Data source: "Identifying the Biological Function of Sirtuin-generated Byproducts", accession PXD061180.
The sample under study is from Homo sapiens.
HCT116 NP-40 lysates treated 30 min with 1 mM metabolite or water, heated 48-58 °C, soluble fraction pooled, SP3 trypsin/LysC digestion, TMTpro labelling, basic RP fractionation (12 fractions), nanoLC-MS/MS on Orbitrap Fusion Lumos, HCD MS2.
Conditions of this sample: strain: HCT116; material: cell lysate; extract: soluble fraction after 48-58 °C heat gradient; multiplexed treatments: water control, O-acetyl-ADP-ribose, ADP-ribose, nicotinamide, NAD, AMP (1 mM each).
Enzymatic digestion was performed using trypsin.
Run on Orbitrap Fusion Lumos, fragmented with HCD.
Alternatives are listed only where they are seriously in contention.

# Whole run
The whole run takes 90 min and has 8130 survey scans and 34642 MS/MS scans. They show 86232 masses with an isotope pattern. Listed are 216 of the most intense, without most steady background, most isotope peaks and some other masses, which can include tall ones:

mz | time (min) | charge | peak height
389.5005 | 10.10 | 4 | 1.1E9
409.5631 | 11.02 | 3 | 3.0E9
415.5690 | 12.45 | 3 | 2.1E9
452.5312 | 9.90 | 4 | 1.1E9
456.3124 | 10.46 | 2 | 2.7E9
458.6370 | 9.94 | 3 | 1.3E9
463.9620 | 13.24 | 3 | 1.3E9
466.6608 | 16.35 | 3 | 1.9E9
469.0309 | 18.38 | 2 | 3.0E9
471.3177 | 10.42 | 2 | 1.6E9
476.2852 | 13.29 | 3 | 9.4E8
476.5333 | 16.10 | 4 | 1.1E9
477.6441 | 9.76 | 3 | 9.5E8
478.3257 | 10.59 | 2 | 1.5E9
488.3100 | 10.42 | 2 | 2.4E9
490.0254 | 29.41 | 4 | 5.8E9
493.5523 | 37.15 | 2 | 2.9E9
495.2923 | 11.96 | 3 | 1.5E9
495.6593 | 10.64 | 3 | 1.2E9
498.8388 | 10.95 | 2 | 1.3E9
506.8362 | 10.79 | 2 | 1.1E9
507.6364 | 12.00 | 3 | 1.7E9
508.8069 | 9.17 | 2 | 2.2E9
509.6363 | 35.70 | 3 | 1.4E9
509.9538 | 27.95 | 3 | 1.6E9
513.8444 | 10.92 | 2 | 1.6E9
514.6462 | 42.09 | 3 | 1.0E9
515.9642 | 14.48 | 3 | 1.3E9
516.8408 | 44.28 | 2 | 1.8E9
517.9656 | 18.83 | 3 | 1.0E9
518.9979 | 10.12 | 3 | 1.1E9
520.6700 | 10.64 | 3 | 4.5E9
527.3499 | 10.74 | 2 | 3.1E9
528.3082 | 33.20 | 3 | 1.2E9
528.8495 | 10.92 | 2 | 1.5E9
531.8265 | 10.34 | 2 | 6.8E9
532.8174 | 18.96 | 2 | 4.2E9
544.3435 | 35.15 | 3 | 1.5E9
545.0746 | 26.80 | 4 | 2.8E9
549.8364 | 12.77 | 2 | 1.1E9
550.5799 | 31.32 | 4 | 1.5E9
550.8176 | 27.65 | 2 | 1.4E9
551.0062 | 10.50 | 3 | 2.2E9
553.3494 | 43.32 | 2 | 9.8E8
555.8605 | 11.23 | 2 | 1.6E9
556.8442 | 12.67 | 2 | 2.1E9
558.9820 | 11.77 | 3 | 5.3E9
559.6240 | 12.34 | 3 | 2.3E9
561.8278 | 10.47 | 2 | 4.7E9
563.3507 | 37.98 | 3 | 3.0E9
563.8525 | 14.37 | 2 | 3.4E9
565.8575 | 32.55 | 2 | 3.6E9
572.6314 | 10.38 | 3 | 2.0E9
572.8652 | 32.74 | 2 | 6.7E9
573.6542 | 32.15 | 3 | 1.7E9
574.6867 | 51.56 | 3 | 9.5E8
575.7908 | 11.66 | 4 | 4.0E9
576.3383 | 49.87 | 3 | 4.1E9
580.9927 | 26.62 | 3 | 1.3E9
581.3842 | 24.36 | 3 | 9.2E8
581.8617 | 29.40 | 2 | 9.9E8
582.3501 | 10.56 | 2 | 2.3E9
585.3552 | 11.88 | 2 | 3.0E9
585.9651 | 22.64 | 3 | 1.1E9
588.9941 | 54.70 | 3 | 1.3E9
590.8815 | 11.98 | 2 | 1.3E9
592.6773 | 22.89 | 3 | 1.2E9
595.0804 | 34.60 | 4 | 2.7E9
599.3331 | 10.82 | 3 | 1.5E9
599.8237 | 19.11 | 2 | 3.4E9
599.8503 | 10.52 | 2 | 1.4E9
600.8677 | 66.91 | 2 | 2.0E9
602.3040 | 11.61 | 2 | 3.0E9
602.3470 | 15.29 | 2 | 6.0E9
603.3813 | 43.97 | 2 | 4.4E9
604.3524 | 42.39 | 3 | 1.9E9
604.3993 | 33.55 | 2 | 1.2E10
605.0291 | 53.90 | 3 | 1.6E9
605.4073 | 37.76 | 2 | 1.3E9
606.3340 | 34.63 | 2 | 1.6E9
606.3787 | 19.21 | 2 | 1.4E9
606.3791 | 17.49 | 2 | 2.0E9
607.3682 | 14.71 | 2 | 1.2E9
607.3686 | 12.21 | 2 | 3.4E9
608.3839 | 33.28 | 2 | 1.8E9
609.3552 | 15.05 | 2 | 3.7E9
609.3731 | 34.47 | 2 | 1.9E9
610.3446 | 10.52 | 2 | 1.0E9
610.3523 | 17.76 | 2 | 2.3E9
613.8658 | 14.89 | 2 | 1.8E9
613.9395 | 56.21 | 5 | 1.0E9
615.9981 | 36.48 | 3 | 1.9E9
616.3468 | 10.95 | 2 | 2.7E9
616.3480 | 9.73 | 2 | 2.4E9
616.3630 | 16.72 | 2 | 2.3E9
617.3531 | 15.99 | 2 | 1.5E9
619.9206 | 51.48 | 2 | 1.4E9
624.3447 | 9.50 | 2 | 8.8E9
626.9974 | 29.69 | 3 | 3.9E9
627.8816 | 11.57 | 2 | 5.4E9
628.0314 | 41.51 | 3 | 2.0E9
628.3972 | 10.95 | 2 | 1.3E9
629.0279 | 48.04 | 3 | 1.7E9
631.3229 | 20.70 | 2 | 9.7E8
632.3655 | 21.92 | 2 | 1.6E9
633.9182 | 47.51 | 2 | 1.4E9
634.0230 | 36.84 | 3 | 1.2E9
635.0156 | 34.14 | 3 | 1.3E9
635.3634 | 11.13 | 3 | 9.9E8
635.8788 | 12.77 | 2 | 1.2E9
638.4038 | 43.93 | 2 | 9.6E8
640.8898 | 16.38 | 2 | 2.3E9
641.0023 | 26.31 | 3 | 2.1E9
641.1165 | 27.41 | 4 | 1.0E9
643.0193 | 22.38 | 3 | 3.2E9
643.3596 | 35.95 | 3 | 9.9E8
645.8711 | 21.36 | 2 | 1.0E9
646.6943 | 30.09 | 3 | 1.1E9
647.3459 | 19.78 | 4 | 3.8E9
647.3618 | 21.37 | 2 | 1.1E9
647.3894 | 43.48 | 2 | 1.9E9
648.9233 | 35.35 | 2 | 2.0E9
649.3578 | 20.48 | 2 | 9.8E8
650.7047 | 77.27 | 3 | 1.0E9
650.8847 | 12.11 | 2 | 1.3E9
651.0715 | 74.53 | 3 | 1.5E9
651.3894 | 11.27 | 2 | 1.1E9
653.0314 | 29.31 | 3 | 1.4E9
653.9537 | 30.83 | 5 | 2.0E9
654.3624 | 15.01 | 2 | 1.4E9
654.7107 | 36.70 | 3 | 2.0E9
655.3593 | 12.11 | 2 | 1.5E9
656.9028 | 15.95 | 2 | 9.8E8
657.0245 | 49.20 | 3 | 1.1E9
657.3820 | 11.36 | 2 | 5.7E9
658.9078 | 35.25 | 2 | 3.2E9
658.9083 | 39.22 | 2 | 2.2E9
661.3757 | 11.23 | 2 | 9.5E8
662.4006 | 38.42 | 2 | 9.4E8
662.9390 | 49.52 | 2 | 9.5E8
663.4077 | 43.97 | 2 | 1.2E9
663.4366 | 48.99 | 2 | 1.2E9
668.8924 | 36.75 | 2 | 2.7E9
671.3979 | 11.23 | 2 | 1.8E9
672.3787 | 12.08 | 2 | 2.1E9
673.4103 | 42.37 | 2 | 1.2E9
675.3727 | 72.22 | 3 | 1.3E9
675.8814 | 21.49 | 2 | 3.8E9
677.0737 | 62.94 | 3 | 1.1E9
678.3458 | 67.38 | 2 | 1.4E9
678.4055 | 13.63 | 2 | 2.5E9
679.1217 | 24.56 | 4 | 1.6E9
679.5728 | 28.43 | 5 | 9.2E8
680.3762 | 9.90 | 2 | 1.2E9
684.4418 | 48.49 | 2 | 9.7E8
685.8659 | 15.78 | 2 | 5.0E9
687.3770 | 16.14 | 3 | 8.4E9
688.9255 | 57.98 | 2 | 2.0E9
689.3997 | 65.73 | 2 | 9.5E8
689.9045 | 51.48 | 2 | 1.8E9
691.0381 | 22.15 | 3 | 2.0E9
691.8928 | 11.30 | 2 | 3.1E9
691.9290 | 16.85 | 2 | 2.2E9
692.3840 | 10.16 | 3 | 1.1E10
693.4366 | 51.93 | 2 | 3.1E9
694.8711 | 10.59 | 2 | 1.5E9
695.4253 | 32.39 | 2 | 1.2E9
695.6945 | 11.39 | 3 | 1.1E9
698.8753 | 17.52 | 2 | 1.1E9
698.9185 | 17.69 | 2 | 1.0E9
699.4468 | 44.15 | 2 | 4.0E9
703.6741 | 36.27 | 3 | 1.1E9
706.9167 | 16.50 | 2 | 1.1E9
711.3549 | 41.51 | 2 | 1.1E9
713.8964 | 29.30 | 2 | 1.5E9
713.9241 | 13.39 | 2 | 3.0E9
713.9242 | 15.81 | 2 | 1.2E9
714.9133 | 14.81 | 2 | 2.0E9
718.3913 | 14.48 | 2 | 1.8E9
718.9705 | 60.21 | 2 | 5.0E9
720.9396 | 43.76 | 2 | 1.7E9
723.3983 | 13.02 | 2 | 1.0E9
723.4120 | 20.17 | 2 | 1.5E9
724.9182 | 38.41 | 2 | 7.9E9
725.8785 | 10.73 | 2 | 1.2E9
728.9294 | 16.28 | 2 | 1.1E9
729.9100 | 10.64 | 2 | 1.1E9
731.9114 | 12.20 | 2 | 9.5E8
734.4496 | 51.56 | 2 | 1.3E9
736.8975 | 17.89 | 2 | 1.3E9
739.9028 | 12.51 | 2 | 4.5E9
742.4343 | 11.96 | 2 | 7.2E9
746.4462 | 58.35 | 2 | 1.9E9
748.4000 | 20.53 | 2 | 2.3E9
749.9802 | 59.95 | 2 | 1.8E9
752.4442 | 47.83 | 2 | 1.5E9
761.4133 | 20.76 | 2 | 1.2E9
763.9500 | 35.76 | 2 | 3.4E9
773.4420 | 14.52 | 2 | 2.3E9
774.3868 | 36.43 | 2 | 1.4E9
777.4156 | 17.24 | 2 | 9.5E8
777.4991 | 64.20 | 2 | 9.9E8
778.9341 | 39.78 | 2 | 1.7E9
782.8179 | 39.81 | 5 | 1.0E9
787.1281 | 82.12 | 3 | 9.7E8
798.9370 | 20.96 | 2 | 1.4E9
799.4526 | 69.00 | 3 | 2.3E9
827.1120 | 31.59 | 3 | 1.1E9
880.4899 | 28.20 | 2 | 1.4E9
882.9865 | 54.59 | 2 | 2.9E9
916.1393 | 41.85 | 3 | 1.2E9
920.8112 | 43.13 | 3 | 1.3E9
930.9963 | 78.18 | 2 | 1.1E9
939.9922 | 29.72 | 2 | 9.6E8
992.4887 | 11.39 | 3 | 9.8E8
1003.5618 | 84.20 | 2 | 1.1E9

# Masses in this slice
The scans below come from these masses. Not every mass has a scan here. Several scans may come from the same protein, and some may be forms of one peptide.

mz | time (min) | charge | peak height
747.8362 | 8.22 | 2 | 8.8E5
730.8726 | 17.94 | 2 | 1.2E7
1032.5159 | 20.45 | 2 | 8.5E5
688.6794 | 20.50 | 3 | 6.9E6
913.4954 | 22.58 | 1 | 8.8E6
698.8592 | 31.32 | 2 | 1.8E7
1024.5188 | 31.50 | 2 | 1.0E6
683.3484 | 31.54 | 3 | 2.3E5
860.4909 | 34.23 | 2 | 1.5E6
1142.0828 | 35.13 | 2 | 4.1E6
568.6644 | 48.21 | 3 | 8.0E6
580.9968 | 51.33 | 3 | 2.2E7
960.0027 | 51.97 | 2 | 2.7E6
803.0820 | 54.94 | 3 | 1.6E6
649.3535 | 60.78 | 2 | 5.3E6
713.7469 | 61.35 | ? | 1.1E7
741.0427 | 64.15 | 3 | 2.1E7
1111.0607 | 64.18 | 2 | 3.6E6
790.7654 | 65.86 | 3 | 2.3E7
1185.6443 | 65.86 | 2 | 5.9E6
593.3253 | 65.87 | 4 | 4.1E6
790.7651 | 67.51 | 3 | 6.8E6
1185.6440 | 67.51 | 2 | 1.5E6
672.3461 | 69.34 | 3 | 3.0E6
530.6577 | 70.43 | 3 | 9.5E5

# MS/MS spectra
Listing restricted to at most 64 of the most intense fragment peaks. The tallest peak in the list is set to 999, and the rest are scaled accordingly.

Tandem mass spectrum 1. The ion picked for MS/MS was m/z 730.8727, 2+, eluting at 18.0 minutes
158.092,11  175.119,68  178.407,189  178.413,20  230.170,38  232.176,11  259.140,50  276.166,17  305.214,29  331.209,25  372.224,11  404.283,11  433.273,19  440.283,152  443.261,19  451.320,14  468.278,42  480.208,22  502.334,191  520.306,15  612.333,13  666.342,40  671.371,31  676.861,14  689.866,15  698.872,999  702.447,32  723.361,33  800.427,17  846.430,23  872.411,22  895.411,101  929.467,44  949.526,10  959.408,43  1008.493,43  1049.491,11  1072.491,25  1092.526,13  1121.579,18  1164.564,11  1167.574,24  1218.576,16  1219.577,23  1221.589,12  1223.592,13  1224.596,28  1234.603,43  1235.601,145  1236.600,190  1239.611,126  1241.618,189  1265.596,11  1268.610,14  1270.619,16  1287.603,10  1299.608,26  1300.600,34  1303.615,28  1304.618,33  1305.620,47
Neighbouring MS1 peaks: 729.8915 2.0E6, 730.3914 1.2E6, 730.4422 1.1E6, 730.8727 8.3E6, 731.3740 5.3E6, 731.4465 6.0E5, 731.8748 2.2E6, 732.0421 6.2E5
Ranked matches:
#1 [TMTpro]-YM[Oxidation]DNDLITR - 0.99
From: 26S proteasome non-ATPase regulatory subunit 6 (PSMD6, Q15008)
Ion assignments: [(158.09, "y1-NH3"), (175.12, "y1"), (259.14, "y2-NH3"), (276.17, "y2"), (305.21, "whole tag"), (372.22, "y3-NH3"), (440.28, "a1"), (468.28, "b1"), (502.33, "y4"), (666.34, "b3-CH4SO"), (698.87, "p-CH4SO(2+)"), (846.43, "y7"), (895.41, "b5-CH4SO"), (929.47, "y8-CH4SO"), (959.41, "b5"), (1008.49, "b6-CH4SO"), (1072.49, "b6"), (1121.58, "b7-CH4SO"), (1167.57, "b7-H2O"), (1268.61, "b8-H2O")]

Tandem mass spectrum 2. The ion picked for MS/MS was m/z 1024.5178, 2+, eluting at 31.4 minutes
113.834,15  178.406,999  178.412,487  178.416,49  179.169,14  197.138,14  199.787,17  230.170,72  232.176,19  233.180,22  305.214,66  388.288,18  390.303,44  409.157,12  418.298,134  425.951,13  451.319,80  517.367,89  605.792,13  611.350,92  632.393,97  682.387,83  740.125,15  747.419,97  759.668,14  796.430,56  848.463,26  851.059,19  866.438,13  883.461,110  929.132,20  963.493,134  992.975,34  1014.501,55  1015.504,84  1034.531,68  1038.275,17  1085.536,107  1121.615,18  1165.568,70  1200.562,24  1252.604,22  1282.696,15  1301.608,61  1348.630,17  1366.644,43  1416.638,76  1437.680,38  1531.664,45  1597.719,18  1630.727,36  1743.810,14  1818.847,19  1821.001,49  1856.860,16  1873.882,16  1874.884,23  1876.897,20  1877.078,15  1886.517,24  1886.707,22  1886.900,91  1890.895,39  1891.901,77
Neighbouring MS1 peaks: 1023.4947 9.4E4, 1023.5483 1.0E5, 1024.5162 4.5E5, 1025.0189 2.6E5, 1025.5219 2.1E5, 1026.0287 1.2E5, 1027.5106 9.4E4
Ranked matches:
#1 [TMTpro]-LVDDTDAMSNAC[Carbamidomethyl]K[TMTpro] - 0.99
From: Leptin receptor overlapping transcript-like 1 (LEPROTL1, O95214)
Ion assignments: [(305.21, "whole tag"), (390.30, "a1"), (418.30, "b1"), (451.32, "y1"), (517.37, "b2"), (611.35, "y2"), (632.39, "b3"), (682.39, "y3"), (747.42, "b4"), (796.43, "y4"), (848.46, "b5"), (866.44, "y5-NH3"), (883.46, "y5"), (963.49, "b6"), (1014.50, "y6"), (1015.50, "p-H2O(2+)"), (1034.53, "b7"), (1085.54, "y7"), (1165.57, "b8"), (1200.56, "y8"), (1252.60, "b9"), (1301.61, "y9"), (1348.63, "b10-H2O"), (1366.64, "b10"), (1416.64, "y10"), (1437.68, "b11"), (1531.66, "y11"), (1597.72, "b12"), (1630.73, "y12")]

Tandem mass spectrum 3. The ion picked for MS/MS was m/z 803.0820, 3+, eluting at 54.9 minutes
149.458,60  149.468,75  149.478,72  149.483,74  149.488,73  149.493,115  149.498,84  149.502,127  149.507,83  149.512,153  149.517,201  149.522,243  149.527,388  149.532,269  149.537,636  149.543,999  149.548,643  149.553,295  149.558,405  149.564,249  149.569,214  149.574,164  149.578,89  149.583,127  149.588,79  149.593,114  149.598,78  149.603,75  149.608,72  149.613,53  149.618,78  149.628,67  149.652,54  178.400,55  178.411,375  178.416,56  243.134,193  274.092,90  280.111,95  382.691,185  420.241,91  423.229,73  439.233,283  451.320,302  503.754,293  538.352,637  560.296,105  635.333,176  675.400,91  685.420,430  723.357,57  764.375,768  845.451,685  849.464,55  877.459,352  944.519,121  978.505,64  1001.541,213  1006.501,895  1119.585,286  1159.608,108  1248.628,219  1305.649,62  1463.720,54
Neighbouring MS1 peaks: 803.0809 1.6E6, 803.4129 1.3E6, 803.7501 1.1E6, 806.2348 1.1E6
Ranked matches:
#1 [TMTpro]-DSQELELEGTGVC[Carbamidomethyl]FSK[TMTpro] - 0.99
From: MRN complex-interacting protein (MRNIP, Q6NTE8)
Ion assignments: [(420.24, "b1"), (423.23, "y4(2+)"), (451.32, "y1"), (538.35, "y2"), (635.33, "b3"), (685.42, "y3"), (764.38, "b4"), (845.45, "y4"), (849.46, "a5"), (877.46, "b5"), (944.52, "y5"), (978.51, "a6"), (1001.54, "y6"), (1006.50, "b6"), (1119.59, "b7"), (1159.61, "y8"), (1248.63, "b8"), (1305.65, "b9"), (1463.72, "b11")]

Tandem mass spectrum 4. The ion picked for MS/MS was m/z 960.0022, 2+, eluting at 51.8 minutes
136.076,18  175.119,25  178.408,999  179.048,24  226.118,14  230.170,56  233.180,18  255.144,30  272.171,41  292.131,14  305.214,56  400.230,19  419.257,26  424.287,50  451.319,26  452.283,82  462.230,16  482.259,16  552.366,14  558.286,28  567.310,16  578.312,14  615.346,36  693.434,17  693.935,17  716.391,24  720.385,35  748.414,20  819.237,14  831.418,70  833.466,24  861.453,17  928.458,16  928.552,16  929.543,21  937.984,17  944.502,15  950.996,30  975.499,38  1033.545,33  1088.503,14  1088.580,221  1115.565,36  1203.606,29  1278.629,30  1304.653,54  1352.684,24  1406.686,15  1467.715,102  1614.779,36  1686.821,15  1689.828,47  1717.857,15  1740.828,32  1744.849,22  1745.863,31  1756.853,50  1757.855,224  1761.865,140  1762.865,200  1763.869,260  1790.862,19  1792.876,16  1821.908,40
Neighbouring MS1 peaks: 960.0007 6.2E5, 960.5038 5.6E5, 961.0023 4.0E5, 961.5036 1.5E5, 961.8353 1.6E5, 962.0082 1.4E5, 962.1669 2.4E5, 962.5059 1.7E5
Ranked matches:
#1 [TMTpro]-FYTDLNGYQIQPR - 0.99
From: Alpha-mannosidase 2 (MAN2A1, Q16706)
Ion assignments: [(136.08, "Y immonium"), (175.12, "y1"), (255.14, "y2-NH3"), (272.17, "y2"), (305.21, "whole tag"), (400.23, "y3"), (424.29, "a1"), (452.28, "b1"), (462.23, "internal-GYQI"), (615.35, "b2"), (716.39, "b3"), (831.42, "b4"), (861.45, "y7"), (944.50, "b5"), (951.00, "p-H2O(2+)"), (975.50, "y8"), (1088.58, "y9"), (1115.57, "b7"), (1203.61, "y10"), (1278.63, "b8"), (1304.65, "y11"), (1406.69, "b9"), (1467.72, "y12")]

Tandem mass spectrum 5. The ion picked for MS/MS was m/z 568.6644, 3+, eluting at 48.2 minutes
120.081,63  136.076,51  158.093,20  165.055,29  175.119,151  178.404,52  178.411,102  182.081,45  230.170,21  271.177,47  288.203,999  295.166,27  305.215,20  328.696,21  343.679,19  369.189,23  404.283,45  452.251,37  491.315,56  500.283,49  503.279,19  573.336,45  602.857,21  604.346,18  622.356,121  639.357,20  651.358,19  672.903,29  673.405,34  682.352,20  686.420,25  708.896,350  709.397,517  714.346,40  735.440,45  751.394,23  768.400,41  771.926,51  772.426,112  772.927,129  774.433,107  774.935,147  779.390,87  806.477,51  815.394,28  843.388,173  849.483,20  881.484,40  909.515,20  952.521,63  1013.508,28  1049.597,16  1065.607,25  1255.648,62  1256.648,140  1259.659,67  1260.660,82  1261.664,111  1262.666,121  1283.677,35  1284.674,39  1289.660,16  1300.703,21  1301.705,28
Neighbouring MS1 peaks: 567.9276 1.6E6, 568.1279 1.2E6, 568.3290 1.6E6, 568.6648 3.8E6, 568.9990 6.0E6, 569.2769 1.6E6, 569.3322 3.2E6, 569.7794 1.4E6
Ranked matches:
#1 [TMTpro]-VSMIALERPDLR - 0.99
From: 26S proteasome non-ATPase regulatory subunit 6 (PSMD6, Q15008)
Ion assignments: [(158.09, "y1-NH3"), (175.12, "y1"), (271.18, "y2-NH3"), (288.20, "y2"), (305.22, "whole tag"), (328.70, "y5(2+)"), (369.19, "internal-RPD"), (404.28, "b1"), (491.32, "b2"), (500.28, "y4"), (602.86, "b8(2+)"), (604.35, "b3-H2O"), (622.36, "b3"), (639.36, "y5-NH3"), (708.90, "b10(2+)"), (709.40, "b10(2+) 13C"), (735.44, "b4"), (768.40, "y6-NH3"), (806.48, "b5"), (881.48, "y7-NH3"), (952.52, "y8-NH3"), (1065.61, "y9-NH3"), (1283.68, "y11-NH3"), (1284.67, "y11-NH3 13C"), (1300.70, "y11"), (1301.71, "y11 13C")]

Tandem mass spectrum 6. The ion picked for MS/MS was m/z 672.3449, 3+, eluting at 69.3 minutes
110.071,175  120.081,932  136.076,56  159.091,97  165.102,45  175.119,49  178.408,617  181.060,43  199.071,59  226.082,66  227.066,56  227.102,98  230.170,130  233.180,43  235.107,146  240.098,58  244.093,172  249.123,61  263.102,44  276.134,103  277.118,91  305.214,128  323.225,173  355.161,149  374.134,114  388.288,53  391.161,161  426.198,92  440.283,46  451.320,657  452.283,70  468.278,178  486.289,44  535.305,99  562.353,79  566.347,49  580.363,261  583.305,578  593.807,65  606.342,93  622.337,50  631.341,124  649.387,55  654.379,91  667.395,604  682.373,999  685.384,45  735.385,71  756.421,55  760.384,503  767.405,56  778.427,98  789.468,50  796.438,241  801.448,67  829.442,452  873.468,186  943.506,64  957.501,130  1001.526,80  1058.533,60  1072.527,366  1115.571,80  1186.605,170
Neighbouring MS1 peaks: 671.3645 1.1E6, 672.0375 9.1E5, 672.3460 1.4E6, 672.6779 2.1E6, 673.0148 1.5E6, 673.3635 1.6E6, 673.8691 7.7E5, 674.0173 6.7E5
Ranked matches:
#1 [TMTpro]-YDVFQDFESEK[TMTpro] - 0.99
From: Cytoplasmic dynein 2 light intermediate chain 1 (DYNC2LI1, Q8TCX1)
Ion assignments: [(120.08, "F immonium"), (136.08, "Y immonium"), (235.11, "internal-DF-CO"), (244.09, "internal-QD"), (249.12, "internal-FE-CO"), (263.10, "internal-DF"), (276.13, "internal-FQ"), (277.12, "internal-FE"), (305.21, "whole tag"), (391.16, "internal-FQD"), (440.28, "a1"), (451.32, "y1"), (468.28, "b1"), (562.35, "y2-H2O"), (580.36, "y2"), (583.31, "b2"), (649.39, "y3-H2O"), (654.38, "a3"), (667.40, "y3"), (682.37, "b3"), (778.43, "y4-H2O"), (796.44, "y4"), (801.45, "a4"), (829.44, "b4"), (943.51, "y5"), (957.50, "b5"), (1058.53, "y6"), (1072.53, "b6")]

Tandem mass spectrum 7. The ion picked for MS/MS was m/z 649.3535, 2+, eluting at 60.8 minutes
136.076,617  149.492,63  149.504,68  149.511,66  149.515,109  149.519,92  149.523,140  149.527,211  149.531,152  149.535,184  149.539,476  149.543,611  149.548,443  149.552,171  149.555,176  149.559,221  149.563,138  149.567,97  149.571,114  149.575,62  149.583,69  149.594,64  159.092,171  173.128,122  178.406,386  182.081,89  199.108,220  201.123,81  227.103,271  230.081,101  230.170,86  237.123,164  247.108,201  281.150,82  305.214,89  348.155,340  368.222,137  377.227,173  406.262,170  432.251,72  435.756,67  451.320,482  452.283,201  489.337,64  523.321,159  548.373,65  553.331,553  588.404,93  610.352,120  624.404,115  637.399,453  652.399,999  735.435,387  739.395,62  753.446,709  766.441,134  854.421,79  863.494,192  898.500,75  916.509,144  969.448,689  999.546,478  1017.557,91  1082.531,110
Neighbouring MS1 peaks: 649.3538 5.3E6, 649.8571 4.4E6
Ranked matches:
#1 [TMTpro]-TFVTYTVY - 0.99
From: 26S proteasome non-ATPase regulatory subunit 6 (PSMD6, Q15008)
Ion assignments: [(136.08, "Y immonium"), (182.08, "y1"), (281.15, "y2"), (305.21, "whole tag"), (406.26, "b1"), (553.33, "b2"), (624.40, "a3"), (652.40, "b3"), (735.44, "b4-H2O"), (753.45, "b4"), (898.50, "b5-H2O"), (916.51, "b5"), (999.55, "b6-H2O"), (1017.56, "b6")]

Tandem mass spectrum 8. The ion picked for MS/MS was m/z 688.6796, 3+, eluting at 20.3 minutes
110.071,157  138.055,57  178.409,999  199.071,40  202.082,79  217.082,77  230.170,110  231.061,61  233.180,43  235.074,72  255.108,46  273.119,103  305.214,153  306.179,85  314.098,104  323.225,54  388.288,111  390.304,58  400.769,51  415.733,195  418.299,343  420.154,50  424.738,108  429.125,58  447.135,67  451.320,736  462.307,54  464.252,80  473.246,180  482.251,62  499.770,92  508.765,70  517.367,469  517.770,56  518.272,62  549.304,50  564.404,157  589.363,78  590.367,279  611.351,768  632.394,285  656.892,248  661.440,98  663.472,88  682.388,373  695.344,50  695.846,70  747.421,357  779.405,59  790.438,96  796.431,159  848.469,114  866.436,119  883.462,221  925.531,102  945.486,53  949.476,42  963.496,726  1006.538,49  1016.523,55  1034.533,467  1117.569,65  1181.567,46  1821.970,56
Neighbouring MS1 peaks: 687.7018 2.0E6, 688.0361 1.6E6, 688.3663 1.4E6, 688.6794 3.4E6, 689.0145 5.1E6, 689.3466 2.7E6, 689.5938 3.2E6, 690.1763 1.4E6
Compared with scan 2, the neutral mass is about 16.00 Da heavier. The peaks in common include that scan's b5, b6, b7, y1, y2, y3, y4 and y5. Shifted by that mass: that scan's b8 to 1181.57.
Ranked matches:
#1 [TMTpro]-LVDDTDAM[Oxidation]SNAC[Carbamidomethyl]K[TMTpro] - 0.99
From: Leptin receptor overlapping transcript-like 1 (LEPROTL1, O95214)
Ion assignments: [(199.07, "internal-DT-H2O"), (202.08, "internal-SN"), (217.08, "internal-DT"), (231.06, "internal-DD"), (235.07, "internal-M[Oxidation]S"), (255.11, "internal-SNA-H2O"), (273.12, "internal-SNA"), (305.21, "whole tag"), (306.18, "y2(2+)"), (390.30, "a1"), (418.30, "b1"), (420.15, "internal-AM[Oxidation]SN"), (447.14, "internal-DDTD"), (451.32, "y1"), (517.37, "b2"), (611.35, "y2"), (632.39, "b3"), (682.39, "y3"), (747.42, "b4"), (779.41, "y4-NH3"), (796.43, "y4"), (848.47, "b5"), (866.44, "y5-NH3"), (883.46, "y5"), (945.49, "b6-H2O"), (963.50, "b6"), (1006.54, "a7"), (1016.52, "b7-H2O"), (1034.53, "b7"), (1117.57, "b8-CH4SO"), (1181.57, "b8")]

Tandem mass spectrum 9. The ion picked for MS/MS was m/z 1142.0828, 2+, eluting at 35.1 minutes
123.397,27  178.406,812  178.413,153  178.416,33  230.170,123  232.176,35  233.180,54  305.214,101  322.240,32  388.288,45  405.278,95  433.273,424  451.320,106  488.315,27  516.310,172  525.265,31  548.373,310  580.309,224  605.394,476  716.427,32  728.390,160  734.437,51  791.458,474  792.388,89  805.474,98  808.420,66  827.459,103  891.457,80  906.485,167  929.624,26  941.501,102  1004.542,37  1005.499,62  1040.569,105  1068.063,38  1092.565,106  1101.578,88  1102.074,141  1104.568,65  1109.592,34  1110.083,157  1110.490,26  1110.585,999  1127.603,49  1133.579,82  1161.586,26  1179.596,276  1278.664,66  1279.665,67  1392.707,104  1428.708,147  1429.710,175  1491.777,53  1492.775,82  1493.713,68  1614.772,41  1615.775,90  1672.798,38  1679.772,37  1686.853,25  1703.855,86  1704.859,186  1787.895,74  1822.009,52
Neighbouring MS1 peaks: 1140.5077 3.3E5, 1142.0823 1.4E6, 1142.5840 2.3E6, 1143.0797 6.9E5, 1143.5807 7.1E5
Ranked matches:
#1 [TMTpro]-QM[Oxidation]PDVNVSWDGEGPK[TMTpro] - 0.99
From: Pyruvate dehydrogenase protein X component, mitochondrial (PDHX, O00330)
Ion assignments: [(305.21, "whole tag"), (405.28, "a1"), (433.27, "b1"), (451.32, "y1"), (516.31, "b2-CH4SO"), (525.27, "internal-PDVNV"), (548.37, "y2"), (580.31, "b2"), (605.39, "y3"), (716.43, "y4-H2O"), (728.39, "b4-CH4SO"), (734.44, "y4"), (791.46, "y5"), (792.39, "b4"), (827.46, "b5-CH4SO"), (891.46, "b5"), (906.49, "y6"), (941.50, "b6-CH4SO"), (1005.50, "b6"), (1040.57, "b7-CH4SO"), (1092.57, "y7"), (1104.57, "b7"), (1110.08, "p-CH4SO(2+)"), (1127.60, "b8-CH4SO"), (1133.58, "p-NH3(2+)"), (1161.59, "y8-H2O"), (1179.60, "y8"), (1278.66, "y9"), (1279.67, "y9 13C"), (1392.71, "y10"), (1428.71, "b10-CH4SO"), (1429.71, "b10-CH4SO 13C"), (1491.78, "y11"), (1492.78, "y11 13C"), (1614.77, "b12-CH4SO"), (1703.86, "y13")]

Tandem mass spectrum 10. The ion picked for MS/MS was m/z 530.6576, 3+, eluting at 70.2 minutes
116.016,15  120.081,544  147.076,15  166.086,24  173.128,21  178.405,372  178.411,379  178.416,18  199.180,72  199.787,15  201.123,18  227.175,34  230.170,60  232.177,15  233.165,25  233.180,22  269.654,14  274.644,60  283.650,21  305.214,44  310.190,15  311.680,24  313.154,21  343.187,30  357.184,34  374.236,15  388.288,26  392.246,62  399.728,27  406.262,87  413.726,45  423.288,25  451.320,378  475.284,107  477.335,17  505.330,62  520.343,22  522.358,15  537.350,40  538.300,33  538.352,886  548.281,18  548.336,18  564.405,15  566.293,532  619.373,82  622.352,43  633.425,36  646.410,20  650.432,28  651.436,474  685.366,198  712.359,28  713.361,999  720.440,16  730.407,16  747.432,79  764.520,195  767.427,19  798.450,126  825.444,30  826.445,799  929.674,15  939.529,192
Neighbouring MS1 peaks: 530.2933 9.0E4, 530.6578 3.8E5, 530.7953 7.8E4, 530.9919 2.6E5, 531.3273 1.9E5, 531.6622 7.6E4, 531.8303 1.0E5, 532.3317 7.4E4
Ranked matches:
#1 [TMTpro]-TC[Carbamidomethyl]FIILSK[TMTpro] - 0.99
From: Exportin-T (XPOT, O43592)
Ion assignments: [(120.08, "F immonium"), (173.13, "internal-LS-CO"), (199.18, "internal-II-CO"), (201.12, "internal-LS"), (227.18, "internal-II"), (305.21, "whole tag"), (406.26, "b1"), (451.32, "y1"), (520.34, "y2-H2O"), (538.30, "a2"), (538.35, "y2"), (548.28, "b2-H2O"), (566.29, "b2"), (633.43, "y3-H2O"), (651.44, "y3"), (685.37, "a3"), (713.36, "b3"), (764.52, "y4"), (798.45, "a4"), (826.45, "b4"), (939.53, "b5")]

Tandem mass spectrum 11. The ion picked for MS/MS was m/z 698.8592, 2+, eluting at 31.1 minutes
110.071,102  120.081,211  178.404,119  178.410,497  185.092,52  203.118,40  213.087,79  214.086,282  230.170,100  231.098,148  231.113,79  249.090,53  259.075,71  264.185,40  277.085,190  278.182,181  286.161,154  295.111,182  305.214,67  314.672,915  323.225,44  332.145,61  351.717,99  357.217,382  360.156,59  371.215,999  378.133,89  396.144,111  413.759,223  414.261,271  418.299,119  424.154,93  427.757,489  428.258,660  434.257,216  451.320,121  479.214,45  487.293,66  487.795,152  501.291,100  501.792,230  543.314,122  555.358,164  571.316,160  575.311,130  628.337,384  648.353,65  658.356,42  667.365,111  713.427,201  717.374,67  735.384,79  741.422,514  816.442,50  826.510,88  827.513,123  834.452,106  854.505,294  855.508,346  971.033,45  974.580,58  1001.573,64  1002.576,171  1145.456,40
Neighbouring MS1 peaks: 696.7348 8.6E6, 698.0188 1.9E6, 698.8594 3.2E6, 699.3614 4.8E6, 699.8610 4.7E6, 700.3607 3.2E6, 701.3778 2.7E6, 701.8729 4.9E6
Ranked matches:
#1 [TMTpro]-EHGLIFM[Oxidation]ET - 0.99
From: Ras-related protein Rab-2A (RAB2A, P61019) (or a close relative)
Ion assignments: [(110.07, "H immonium"), (120.08, "F immonium"), (231.10, "y2-H2O"), (305.21, "whole tag"), (332.15, "y3-CH4SO"), (371.22, "b4(2+)"), (378.13, "y3-H2O"), (396.14, "y3"), (424.15, "internal-FM[Oxidation]E"), (427.76, "b5(2+)"), (434.26, "b1"), (479.21, "y4-CH4SO"), (501.29, "b6(2+)"), (571.32, "b2"), (628.34, "b3"), (713.43, "a4"), (741.42, "b4"), (826.51, "a5"), (854.51, "b5"), (1001.57, "b6")]

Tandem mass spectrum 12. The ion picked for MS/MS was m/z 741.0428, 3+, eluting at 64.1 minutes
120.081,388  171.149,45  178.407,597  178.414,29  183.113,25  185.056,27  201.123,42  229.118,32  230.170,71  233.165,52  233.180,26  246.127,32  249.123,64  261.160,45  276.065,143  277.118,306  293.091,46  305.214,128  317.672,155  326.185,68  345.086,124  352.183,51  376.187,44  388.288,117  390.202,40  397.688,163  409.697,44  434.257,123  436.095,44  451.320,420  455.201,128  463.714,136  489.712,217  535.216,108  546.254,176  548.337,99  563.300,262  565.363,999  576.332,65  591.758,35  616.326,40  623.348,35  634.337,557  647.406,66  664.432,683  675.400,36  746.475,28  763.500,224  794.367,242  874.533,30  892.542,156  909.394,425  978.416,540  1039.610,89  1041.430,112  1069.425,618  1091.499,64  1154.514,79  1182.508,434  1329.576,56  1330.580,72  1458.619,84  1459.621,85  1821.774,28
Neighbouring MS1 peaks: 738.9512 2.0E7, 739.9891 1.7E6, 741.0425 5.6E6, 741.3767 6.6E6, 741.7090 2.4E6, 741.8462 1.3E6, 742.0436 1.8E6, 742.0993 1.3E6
Ranked matches:
#1 [TMTpro]-EEAC[Carbamidomethyl]DC[Carbamidomethyl]LFEVVNK[TMTpro] - 0.99
From: Exportin-T (XPOT, O43592)
Ion assignments: [(120.08, "F immonium"), (201.12, "internal-EV-CO"), (229.12, "internal-EV"), (233.17, "internal-LF-CO"), (249.12, "internal-FE-CO"), (261.16, "internal-LF"), (276.07, "internal-C[Carbamidomethyl]D"), (277.12, "internal-FE"), (305.21, "whole tag"), (376.19, "internal-FEV"), (390.20, "internal-LFE"), (434.26, "b1"), (436.10, "internal-C[Carbamidomethyl]DC[Carbamidomethyl]"), (451.32, "y1"), (548.34, "y2-NH3"), (563.30, "b2"), (565.36, "y2"), (616.33, "b3-H2O"), (634.34, "b3"), (647.41, "y3-NH3"), (664.43, "y3"), (746.48, "y4-NH3"), (763.50, "y4"), (794.37, "b4"), (874.53, "y5-H2O"), (892.54, "y5"), (909.39, "b5"), (1039.61, "y6"), (1041.43, "a6"), (1069.43, "b6"), (1154.51, "a7"), (1182.51, "b7"), (1329.58, "b8"), (1330.58, "b8 13C"), (1458.62, "b9"), (1459.62, "b9 13C")]

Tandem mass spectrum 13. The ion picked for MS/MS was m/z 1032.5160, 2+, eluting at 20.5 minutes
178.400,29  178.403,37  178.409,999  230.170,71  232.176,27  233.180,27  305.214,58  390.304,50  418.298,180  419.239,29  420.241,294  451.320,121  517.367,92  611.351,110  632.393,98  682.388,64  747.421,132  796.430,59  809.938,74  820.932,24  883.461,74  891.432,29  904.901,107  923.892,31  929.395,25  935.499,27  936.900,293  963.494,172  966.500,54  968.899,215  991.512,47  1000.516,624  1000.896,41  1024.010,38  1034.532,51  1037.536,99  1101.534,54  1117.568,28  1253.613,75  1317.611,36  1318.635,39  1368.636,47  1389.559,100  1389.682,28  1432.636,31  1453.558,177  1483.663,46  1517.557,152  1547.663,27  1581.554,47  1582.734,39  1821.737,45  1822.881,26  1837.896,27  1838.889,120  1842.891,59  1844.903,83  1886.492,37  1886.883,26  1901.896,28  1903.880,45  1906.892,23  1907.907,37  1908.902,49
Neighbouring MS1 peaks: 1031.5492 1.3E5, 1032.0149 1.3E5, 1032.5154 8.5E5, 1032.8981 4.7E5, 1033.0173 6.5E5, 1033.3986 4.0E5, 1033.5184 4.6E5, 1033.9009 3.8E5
The same neutral mass as scan 8, at another charge and at about the same time. Shared peaks include scan 8's b4, b6, b7, y1, y2, y3, y4 and y5.
Ranked matches:
#1 [TMTpro]-LVDDTDAM[Oxidation]SNAC[Carbamidomethyl]K[TMTpro] - 0.99
From: Leptin receptor overlapping transcript-like 1 (LEPROTL1, O95214)
Ion assignments: [(305.21, "whole tag"), (390.30, "a1"), (418.30, "b1"), (451.32, "y1"), (517.37, "b2"), (611.35, "y2"), (632.39, "b3"), (682.39, "y3"), (747.42, "b4"), (796.43, "y4"), (883.46, "y5"), (935.50, "a6"), (963.49, "b6"), (966.50, "y6-CH4SO"), (1000.52, "p-CH4SO(2+)"), (1024.01, "p-NH3(2+)"), (1034.53, "b7"), (1037.54, "y7-CH4SO"), (1101.53, "y7"), (1117.57, "b8-CH4SO"), (1253.61, "y9-CH4SO"), (1317.61, "y9"), (1368.64, "y10-CH4SO"), (1389.68, "b11-CH4SO"), (1432.64, "y10"), (1483.66, "y11-CH4SO"), (1547.66, "y11"), (1582.73, "y12-CH4SO")]

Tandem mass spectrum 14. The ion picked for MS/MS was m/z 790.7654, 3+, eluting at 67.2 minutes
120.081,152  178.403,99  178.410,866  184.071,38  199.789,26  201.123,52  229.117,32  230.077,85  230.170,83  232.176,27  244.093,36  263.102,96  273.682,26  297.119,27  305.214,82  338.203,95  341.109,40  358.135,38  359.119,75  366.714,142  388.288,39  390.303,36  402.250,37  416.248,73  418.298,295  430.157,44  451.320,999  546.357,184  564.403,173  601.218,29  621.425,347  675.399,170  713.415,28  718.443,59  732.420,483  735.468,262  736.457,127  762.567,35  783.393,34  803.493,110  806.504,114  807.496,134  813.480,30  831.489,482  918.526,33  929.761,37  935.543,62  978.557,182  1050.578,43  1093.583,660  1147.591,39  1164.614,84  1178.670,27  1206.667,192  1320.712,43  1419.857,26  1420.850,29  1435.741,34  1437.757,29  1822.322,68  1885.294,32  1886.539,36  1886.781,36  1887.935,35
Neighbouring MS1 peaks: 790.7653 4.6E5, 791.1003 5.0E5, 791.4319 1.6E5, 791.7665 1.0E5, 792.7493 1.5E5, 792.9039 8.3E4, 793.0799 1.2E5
Ranked matches:
#1 [TMTpro]-IQEGVFDINN[Deamidated]EANGIK[TMTpro] - 0.95
From: Ras-related protein Rab-2A (RAB2A, P61019)
Ion assignments: [(120.08, "F immonium"), (201.12, "internal-DI-CO"), (229.12, "internal-DI"), (230.08, "internal-NN[Deamidated]"), (263.10, "internal-FD"), (305.21, "whole tag"), (341.11, "internal-NN[Deamidated]E-H2O"), (359.12, "internal-NN[Deamidated]E"), (390.30, "a1"), (418.30, "b1"), (430.16, "internal-NN[Deamidated]EA"), (451.32, "y1"), (546.36, "b2"), (564.40, "y2"), (621.43, "y3"), (675.40, "b3"), (718.44, "y4-NH3"), (732.42, "b4"), (735.47, "y4"), (803.49, "a5"), (806.50, "y5"), (813.48, "b5-H2O"), (831.49, "b5"), (918.53, "y6-NH3"), (935.54, "y6"), (978.56, "b6"), (1050.58, "y7"), (1093.58, "b7"), (1147.59, "y8-NH3"), (1164.61, "y8"), (1178.67, "a8"), (1206.67, "b8"), (1320.71, "b9"), (1435.74, "b10")]

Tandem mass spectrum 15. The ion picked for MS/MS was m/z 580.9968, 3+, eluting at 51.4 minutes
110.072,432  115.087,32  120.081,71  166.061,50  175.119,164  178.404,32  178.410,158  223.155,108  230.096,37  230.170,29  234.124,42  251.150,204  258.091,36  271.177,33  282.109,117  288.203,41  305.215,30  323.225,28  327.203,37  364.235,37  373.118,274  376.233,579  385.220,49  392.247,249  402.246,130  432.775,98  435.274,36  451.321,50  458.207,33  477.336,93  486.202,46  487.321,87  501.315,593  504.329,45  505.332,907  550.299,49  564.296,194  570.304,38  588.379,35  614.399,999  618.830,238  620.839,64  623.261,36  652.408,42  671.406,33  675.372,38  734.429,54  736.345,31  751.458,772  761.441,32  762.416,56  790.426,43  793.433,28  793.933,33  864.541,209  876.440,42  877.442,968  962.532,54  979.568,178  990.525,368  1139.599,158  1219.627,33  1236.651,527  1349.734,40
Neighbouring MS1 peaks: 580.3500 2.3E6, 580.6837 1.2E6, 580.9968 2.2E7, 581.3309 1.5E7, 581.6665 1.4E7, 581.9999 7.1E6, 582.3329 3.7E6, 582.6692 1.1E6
Ranked matches:
#1 [TMTpro]-SLPC[Carbamidomethyl]DIHLVNLR - 0.99
From: Alpha-mannosidase 2 (MAN2A1, Q16706)
Ion assignments: [(110.07, "H immonium"), (175.12, "y1"), (223.16, "internal-IH-CO"), (230.10, "internal-PC[Carbamidomethyl]-CO"), (251.15, "internal-IH"), (258.09, "internal-PC[Carbamidomethyl]"), (271.18, "y2-NH3"), (288.20, "y2"), (305.22, "whole tag"), (327.20, "internal-LVN"), (364.24, "internal-IHL"), (373.12, "internal-PC[Carbamidomethyl]D"), (376.23, "y6(2+)"), (385.22, "y3-NH3"), (392.25, "b1"), (402.25, "y3"), (432.78, "y7(2+)"), (477.34, "a2"), (486.20, "internal-LPC[Carbamidomethyl]D"), (487.32, "b2-H2O"), (501.32, "y4"), (505.33, "b2"), (564.30, "b7(2+)"), (570.30, "y9(2+)"), (614.40, "y5"), (618.83, "y10(2+)"), (620.84, "b8(2+)"), (623.26, "internal-PC[Carbamidomethyl]DIH"), (675.37, "y11(2+)"), (734.43, "y6-NH3"), (736.35, "internal-PC[Carbamidomethyl]DIHL"), (751.46, "y6"), (762.42, "b4"), (864.54, "y7"), (877.44, "b5"), (962.53, "a6"), (979.57, "y8"), (990.53, "b6"), (1139.60, "y9"), (1219.63, "y10-NH3"), (1236.65, "y10"), (1349.73, "y11")]

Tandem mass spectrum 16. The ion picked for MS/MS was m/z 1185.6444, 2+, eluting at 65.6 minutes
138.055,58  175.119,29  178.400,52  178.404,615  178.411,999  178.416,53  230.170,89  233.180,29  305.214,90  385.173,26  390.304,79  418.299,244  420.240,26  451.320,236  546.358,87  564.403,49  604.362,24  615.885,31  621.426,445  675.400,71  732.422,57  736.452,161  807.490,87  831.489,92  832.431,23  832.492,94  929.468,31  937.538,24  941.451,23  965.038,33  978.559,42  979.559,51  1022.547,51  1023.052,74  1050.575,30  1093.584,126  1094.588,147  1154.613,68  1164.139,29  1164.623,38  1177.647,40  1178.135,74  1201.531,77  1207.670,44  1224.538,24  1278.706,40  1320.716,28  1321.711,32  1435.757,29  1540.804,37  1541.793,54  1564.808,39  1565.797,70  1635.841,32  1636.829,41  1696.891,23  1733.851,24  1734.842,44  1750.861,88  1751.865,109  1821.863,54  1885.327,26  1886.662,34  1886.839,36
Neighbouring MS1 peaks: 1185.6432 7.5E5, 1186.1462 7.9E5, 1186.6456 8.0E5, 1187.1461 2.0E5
The same neutral mass as scan 14, in a different charge state, but 2 min earlier. A modification may sit on another residue here, which would move the fragments between the two sites. Recurring here: that scan's b6, b7, b9, y1, y2, y3, y7 and y8.
Ranked matches:
#1 [TMTpro]-IQEGVFDINNEAN[Deamidated]GIK[TMTpro] - 0.99
From: Ras-related protein Rab-2A (RAB2A, P61019)
Ion assignments: [(305.21, "whole tag"), (390.30, "a1"), (418.30, "b1"), (451.32, "y1"), (546.36, "b2"), (564.40, "y2"), (621.43, "y3"), (675.40, "b3"), (732.42, "b4"), (736.45, "y4"), (807.49, "y5"), (831.49, "b5"), (832.49, "b5 13C"), (978.56, "b6"), (979.56, "b6 13C"), (1050.58, "y7"), (1093.58, "b7"), (1094.59, "b7 13C"), (1164.62, "y8"), (1320.72, "b9"), (1321.71, "b9 13C")]

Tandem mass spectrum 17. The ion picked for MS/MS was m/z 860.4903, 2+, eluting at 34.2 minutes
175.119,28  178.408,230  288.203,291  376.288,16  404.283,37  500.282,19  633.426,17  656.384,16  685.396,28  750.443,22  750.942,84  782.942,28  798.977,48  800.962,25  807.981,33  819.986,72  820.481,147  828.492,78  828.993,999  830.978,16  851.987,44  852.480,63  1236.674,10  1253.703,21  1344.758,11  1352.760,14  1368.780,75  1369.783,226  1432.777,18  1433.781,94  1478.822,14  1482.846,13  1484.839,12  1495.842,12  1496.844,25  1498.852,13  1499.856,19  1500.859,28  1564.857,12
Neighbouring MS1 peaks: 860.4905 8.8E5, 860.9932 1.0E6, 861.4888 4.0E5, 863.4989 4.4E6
Against scan 5, this peptide measures about 15.99 Da heavier. Shared peaks include that scan's b1, y1, y2 and y4.
Ranked matches:
#1 [TMTpro]-VSM[Oxidation]IALERPDLR - 0.80
From: 26S proteasome non-ATPase regulatory subunit 6 (PSMD6, Q15008), if the peptide is right
Ion assignments: [(175.12, "y1"), (288.20, "y2"), (376.29, "a1"), (404.28, "b1"), (500.28, "y4"), (656.38, "y5"), (828.49, "p-CH4SO(2+)"), (1368.78, "b10-CH4SO"), (1432.78, "b10")]

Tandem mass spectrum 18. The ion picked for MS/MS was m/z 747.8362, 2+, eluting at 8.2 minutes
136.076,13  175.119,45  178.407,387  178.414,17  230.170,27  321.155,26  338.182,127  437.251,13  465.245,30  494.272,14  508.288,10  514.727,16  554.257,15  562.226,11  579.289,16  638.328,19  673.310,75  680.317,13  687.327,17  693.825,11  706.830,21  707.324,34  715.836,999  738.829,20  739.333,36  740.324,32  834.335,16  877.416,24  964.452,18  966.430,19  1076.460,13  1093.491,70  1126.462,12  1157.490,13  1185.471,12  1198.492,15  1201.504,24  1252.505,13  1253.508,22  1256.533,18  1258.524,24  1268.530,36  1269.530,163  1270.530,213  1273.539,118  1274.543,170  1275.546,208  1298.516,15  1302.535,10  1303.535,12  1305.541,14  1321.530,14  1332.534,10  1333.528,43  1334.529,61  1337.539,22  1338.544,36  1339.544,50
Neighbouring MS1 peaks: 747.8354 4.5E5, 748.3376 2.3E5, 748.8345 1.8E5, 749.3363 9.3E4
Ranked matches:
#1 [TMTpro]-C[Carbamidomethyl]NSM[Oxidation]QSEYR - 0.90
From: Syntaxin-4 (STX4, Q12846)
Ion assignments: [(136.08, "Y immonium"), (175.12, "y1"), (321.16, "y2-NH3"), (338.18, "y2"), (437.25, "a1"), (465.25, "b1"), (554.26, "y4"), (579.29, "b2"), (638.33, "a3"), (715.84, "p-CH4SO(2+)"), (738.83, "p-H2O(2+)"), (739.33, "p-H2O(2+) 13C"), (877.42, "b5-CH4SO"), (964.45, "b6-CH4SO"), (966.43, "y8-CH4SO"), (1093.49, "b7-CH4SO"), (1157.49, "b7"), (1302.54, "b8-H2O"), (1303.54, "b8-NH3")]

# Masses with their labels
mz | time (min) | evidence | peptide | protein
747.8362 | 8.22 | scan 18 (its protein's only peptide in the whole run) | [TMTpro]-C[Carbamidomethyl]NSM[Oxidation]QSEYR | STX4 (rests on one peptide)
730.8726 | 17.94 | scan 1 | [TMTpro]-YM[Oxidation]DNDLITR | PSMD6
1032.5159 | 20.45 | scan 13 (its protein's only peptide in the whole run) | [TMTpro]-LVDDTDAM[Oxidation]SNAC[Carbamidomethyl]K[TMTpro] | LEPROTL1 (rests on one peptide)
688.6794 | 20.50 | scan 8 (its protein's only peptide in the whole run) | [TMTpro]-LVDDTDAM[Oxidation]SNAC[Carbamidomethyl]K[TMTpro] | LEPROTL1 (rests on one peptide)
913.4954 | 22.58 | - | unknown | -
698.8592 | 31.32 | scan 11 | [TMTpro]-EHGLIFM[Oxidation]ET | RAB2A (or a close relative)
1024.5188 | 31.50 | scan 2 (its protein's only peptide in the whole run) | [TMTpro]-LVDDTDAMSNAC[Carbamidomethyl]K[TMTpro] | LEPROTL1 (rests on one peptide)
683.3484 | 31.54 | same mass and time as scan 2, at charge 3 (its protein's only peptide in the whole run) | [TMTpro]-LVDDTDAMSNAC[Carbamidomethyl]K[TMTpro] | LEPROTL1 (rests on one peptide)
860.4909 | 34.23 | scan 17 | [TMTpro]-VSM[Oxidation]IALERPDLR (uncertain) | PSMD6, if the peptide is right
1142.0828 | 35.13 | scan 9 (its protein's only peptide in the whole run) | [TMTpro]-QM[Oxidation]PDVNVSWDGEGPK[TMTpro] | PDHX (rests on one peptide)
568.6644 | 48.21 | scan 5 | [TMTpro]-VSMIALERPDLR | PSMD6
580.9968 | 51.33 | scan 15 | [TMTpro]-SLPC[Carbamidomethyl]DIHLVNLR | MAN2A1
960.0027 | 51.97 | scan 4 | [TMTpro]-FYTDLNGYQIQPR | MAN2A1
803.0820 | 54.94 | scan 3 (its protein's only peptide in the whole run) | [TMTpro]-DSQELELEGTGVC[Carbamidomethyl]FSK[TMTpro] | MRNIP (rests on one peptide)
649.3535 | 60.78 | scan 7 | [TMTpro]-TFVTYTVY | PSMD6
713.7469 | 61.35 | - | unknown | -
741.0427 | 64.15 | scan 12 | [TMTpro]-EEAC[Carbamidomethyl]DC[Carbamidomethyl]LFEVVNK[TMTpro] | XPOT
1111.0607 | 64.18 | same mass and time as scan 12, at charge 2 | [TMTpro]-EEAC[Carbamidomethyl]DC[Carbamidomethyl]LFEVVNK[TMTpro] | XPOT
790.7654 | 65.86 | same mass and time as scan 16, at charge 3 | [TMTpro]-IQEGVFDINNEAN[Deamidated]GIK[TMTpro] | RAB2A
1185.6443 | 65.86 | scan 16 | [TMTpro]-IQEGVFDINNEAN[Deamidated]GIK[TMTpro] | RAB2A
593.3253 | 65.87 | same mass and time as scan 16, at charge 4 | [TMTpro]-IQEGVFDINNEAN[Deamidated]GIK[TMTpro] | RAB2A
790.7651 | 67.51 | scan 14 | [TMTpro]-IQEGVFDINN[Deamidated]EANGIK[TMTpro] | RAB2A
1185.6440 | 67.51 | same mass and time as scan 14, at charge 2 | [TMTpro]-IQEGVFDINN[Deamidated]EANGIK[TMTpro] | RAB2A
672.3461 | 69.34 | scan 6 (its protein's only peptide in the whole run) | [TMTpro]-YDVFQDFESEK[TMTpro] | DYNC2LI1 (rests on one peptide)
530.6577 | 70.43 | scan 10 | [TMTpro]-TC[Carbamidomethyl]FIILSK[TMTpro] | XPOT

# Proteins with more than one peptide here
- Scans 1, 5 and 7: 3 peptides of 26S proteasome non-ATPase regulatory subunit 6 (PSMD6, Q15008). These scans cover residues 151-159 and 218-237 of its 389 residues. Scan 17 may belong here too.
- Scans 4 and 15: 2 peptides of Alpha-mannosidase 2 (MAN2A1, Q16706). These scans cover residues 892-904 and 1041-1052 of its 1144 residues.
- Scans 10 and 12: 2 peptides of Exportin-T (XPOT, O43592). These scans cover residues 241-253 and 844-851 of its 962 residues.
- Scans 11, 14 and 16: 2 peptides of Ras-related protein Rab-2A (RAB2A, P61019). These scans cover residues 140-148 and 171-186 of its 212 residues. 1 of the peptides could also come from a close relative.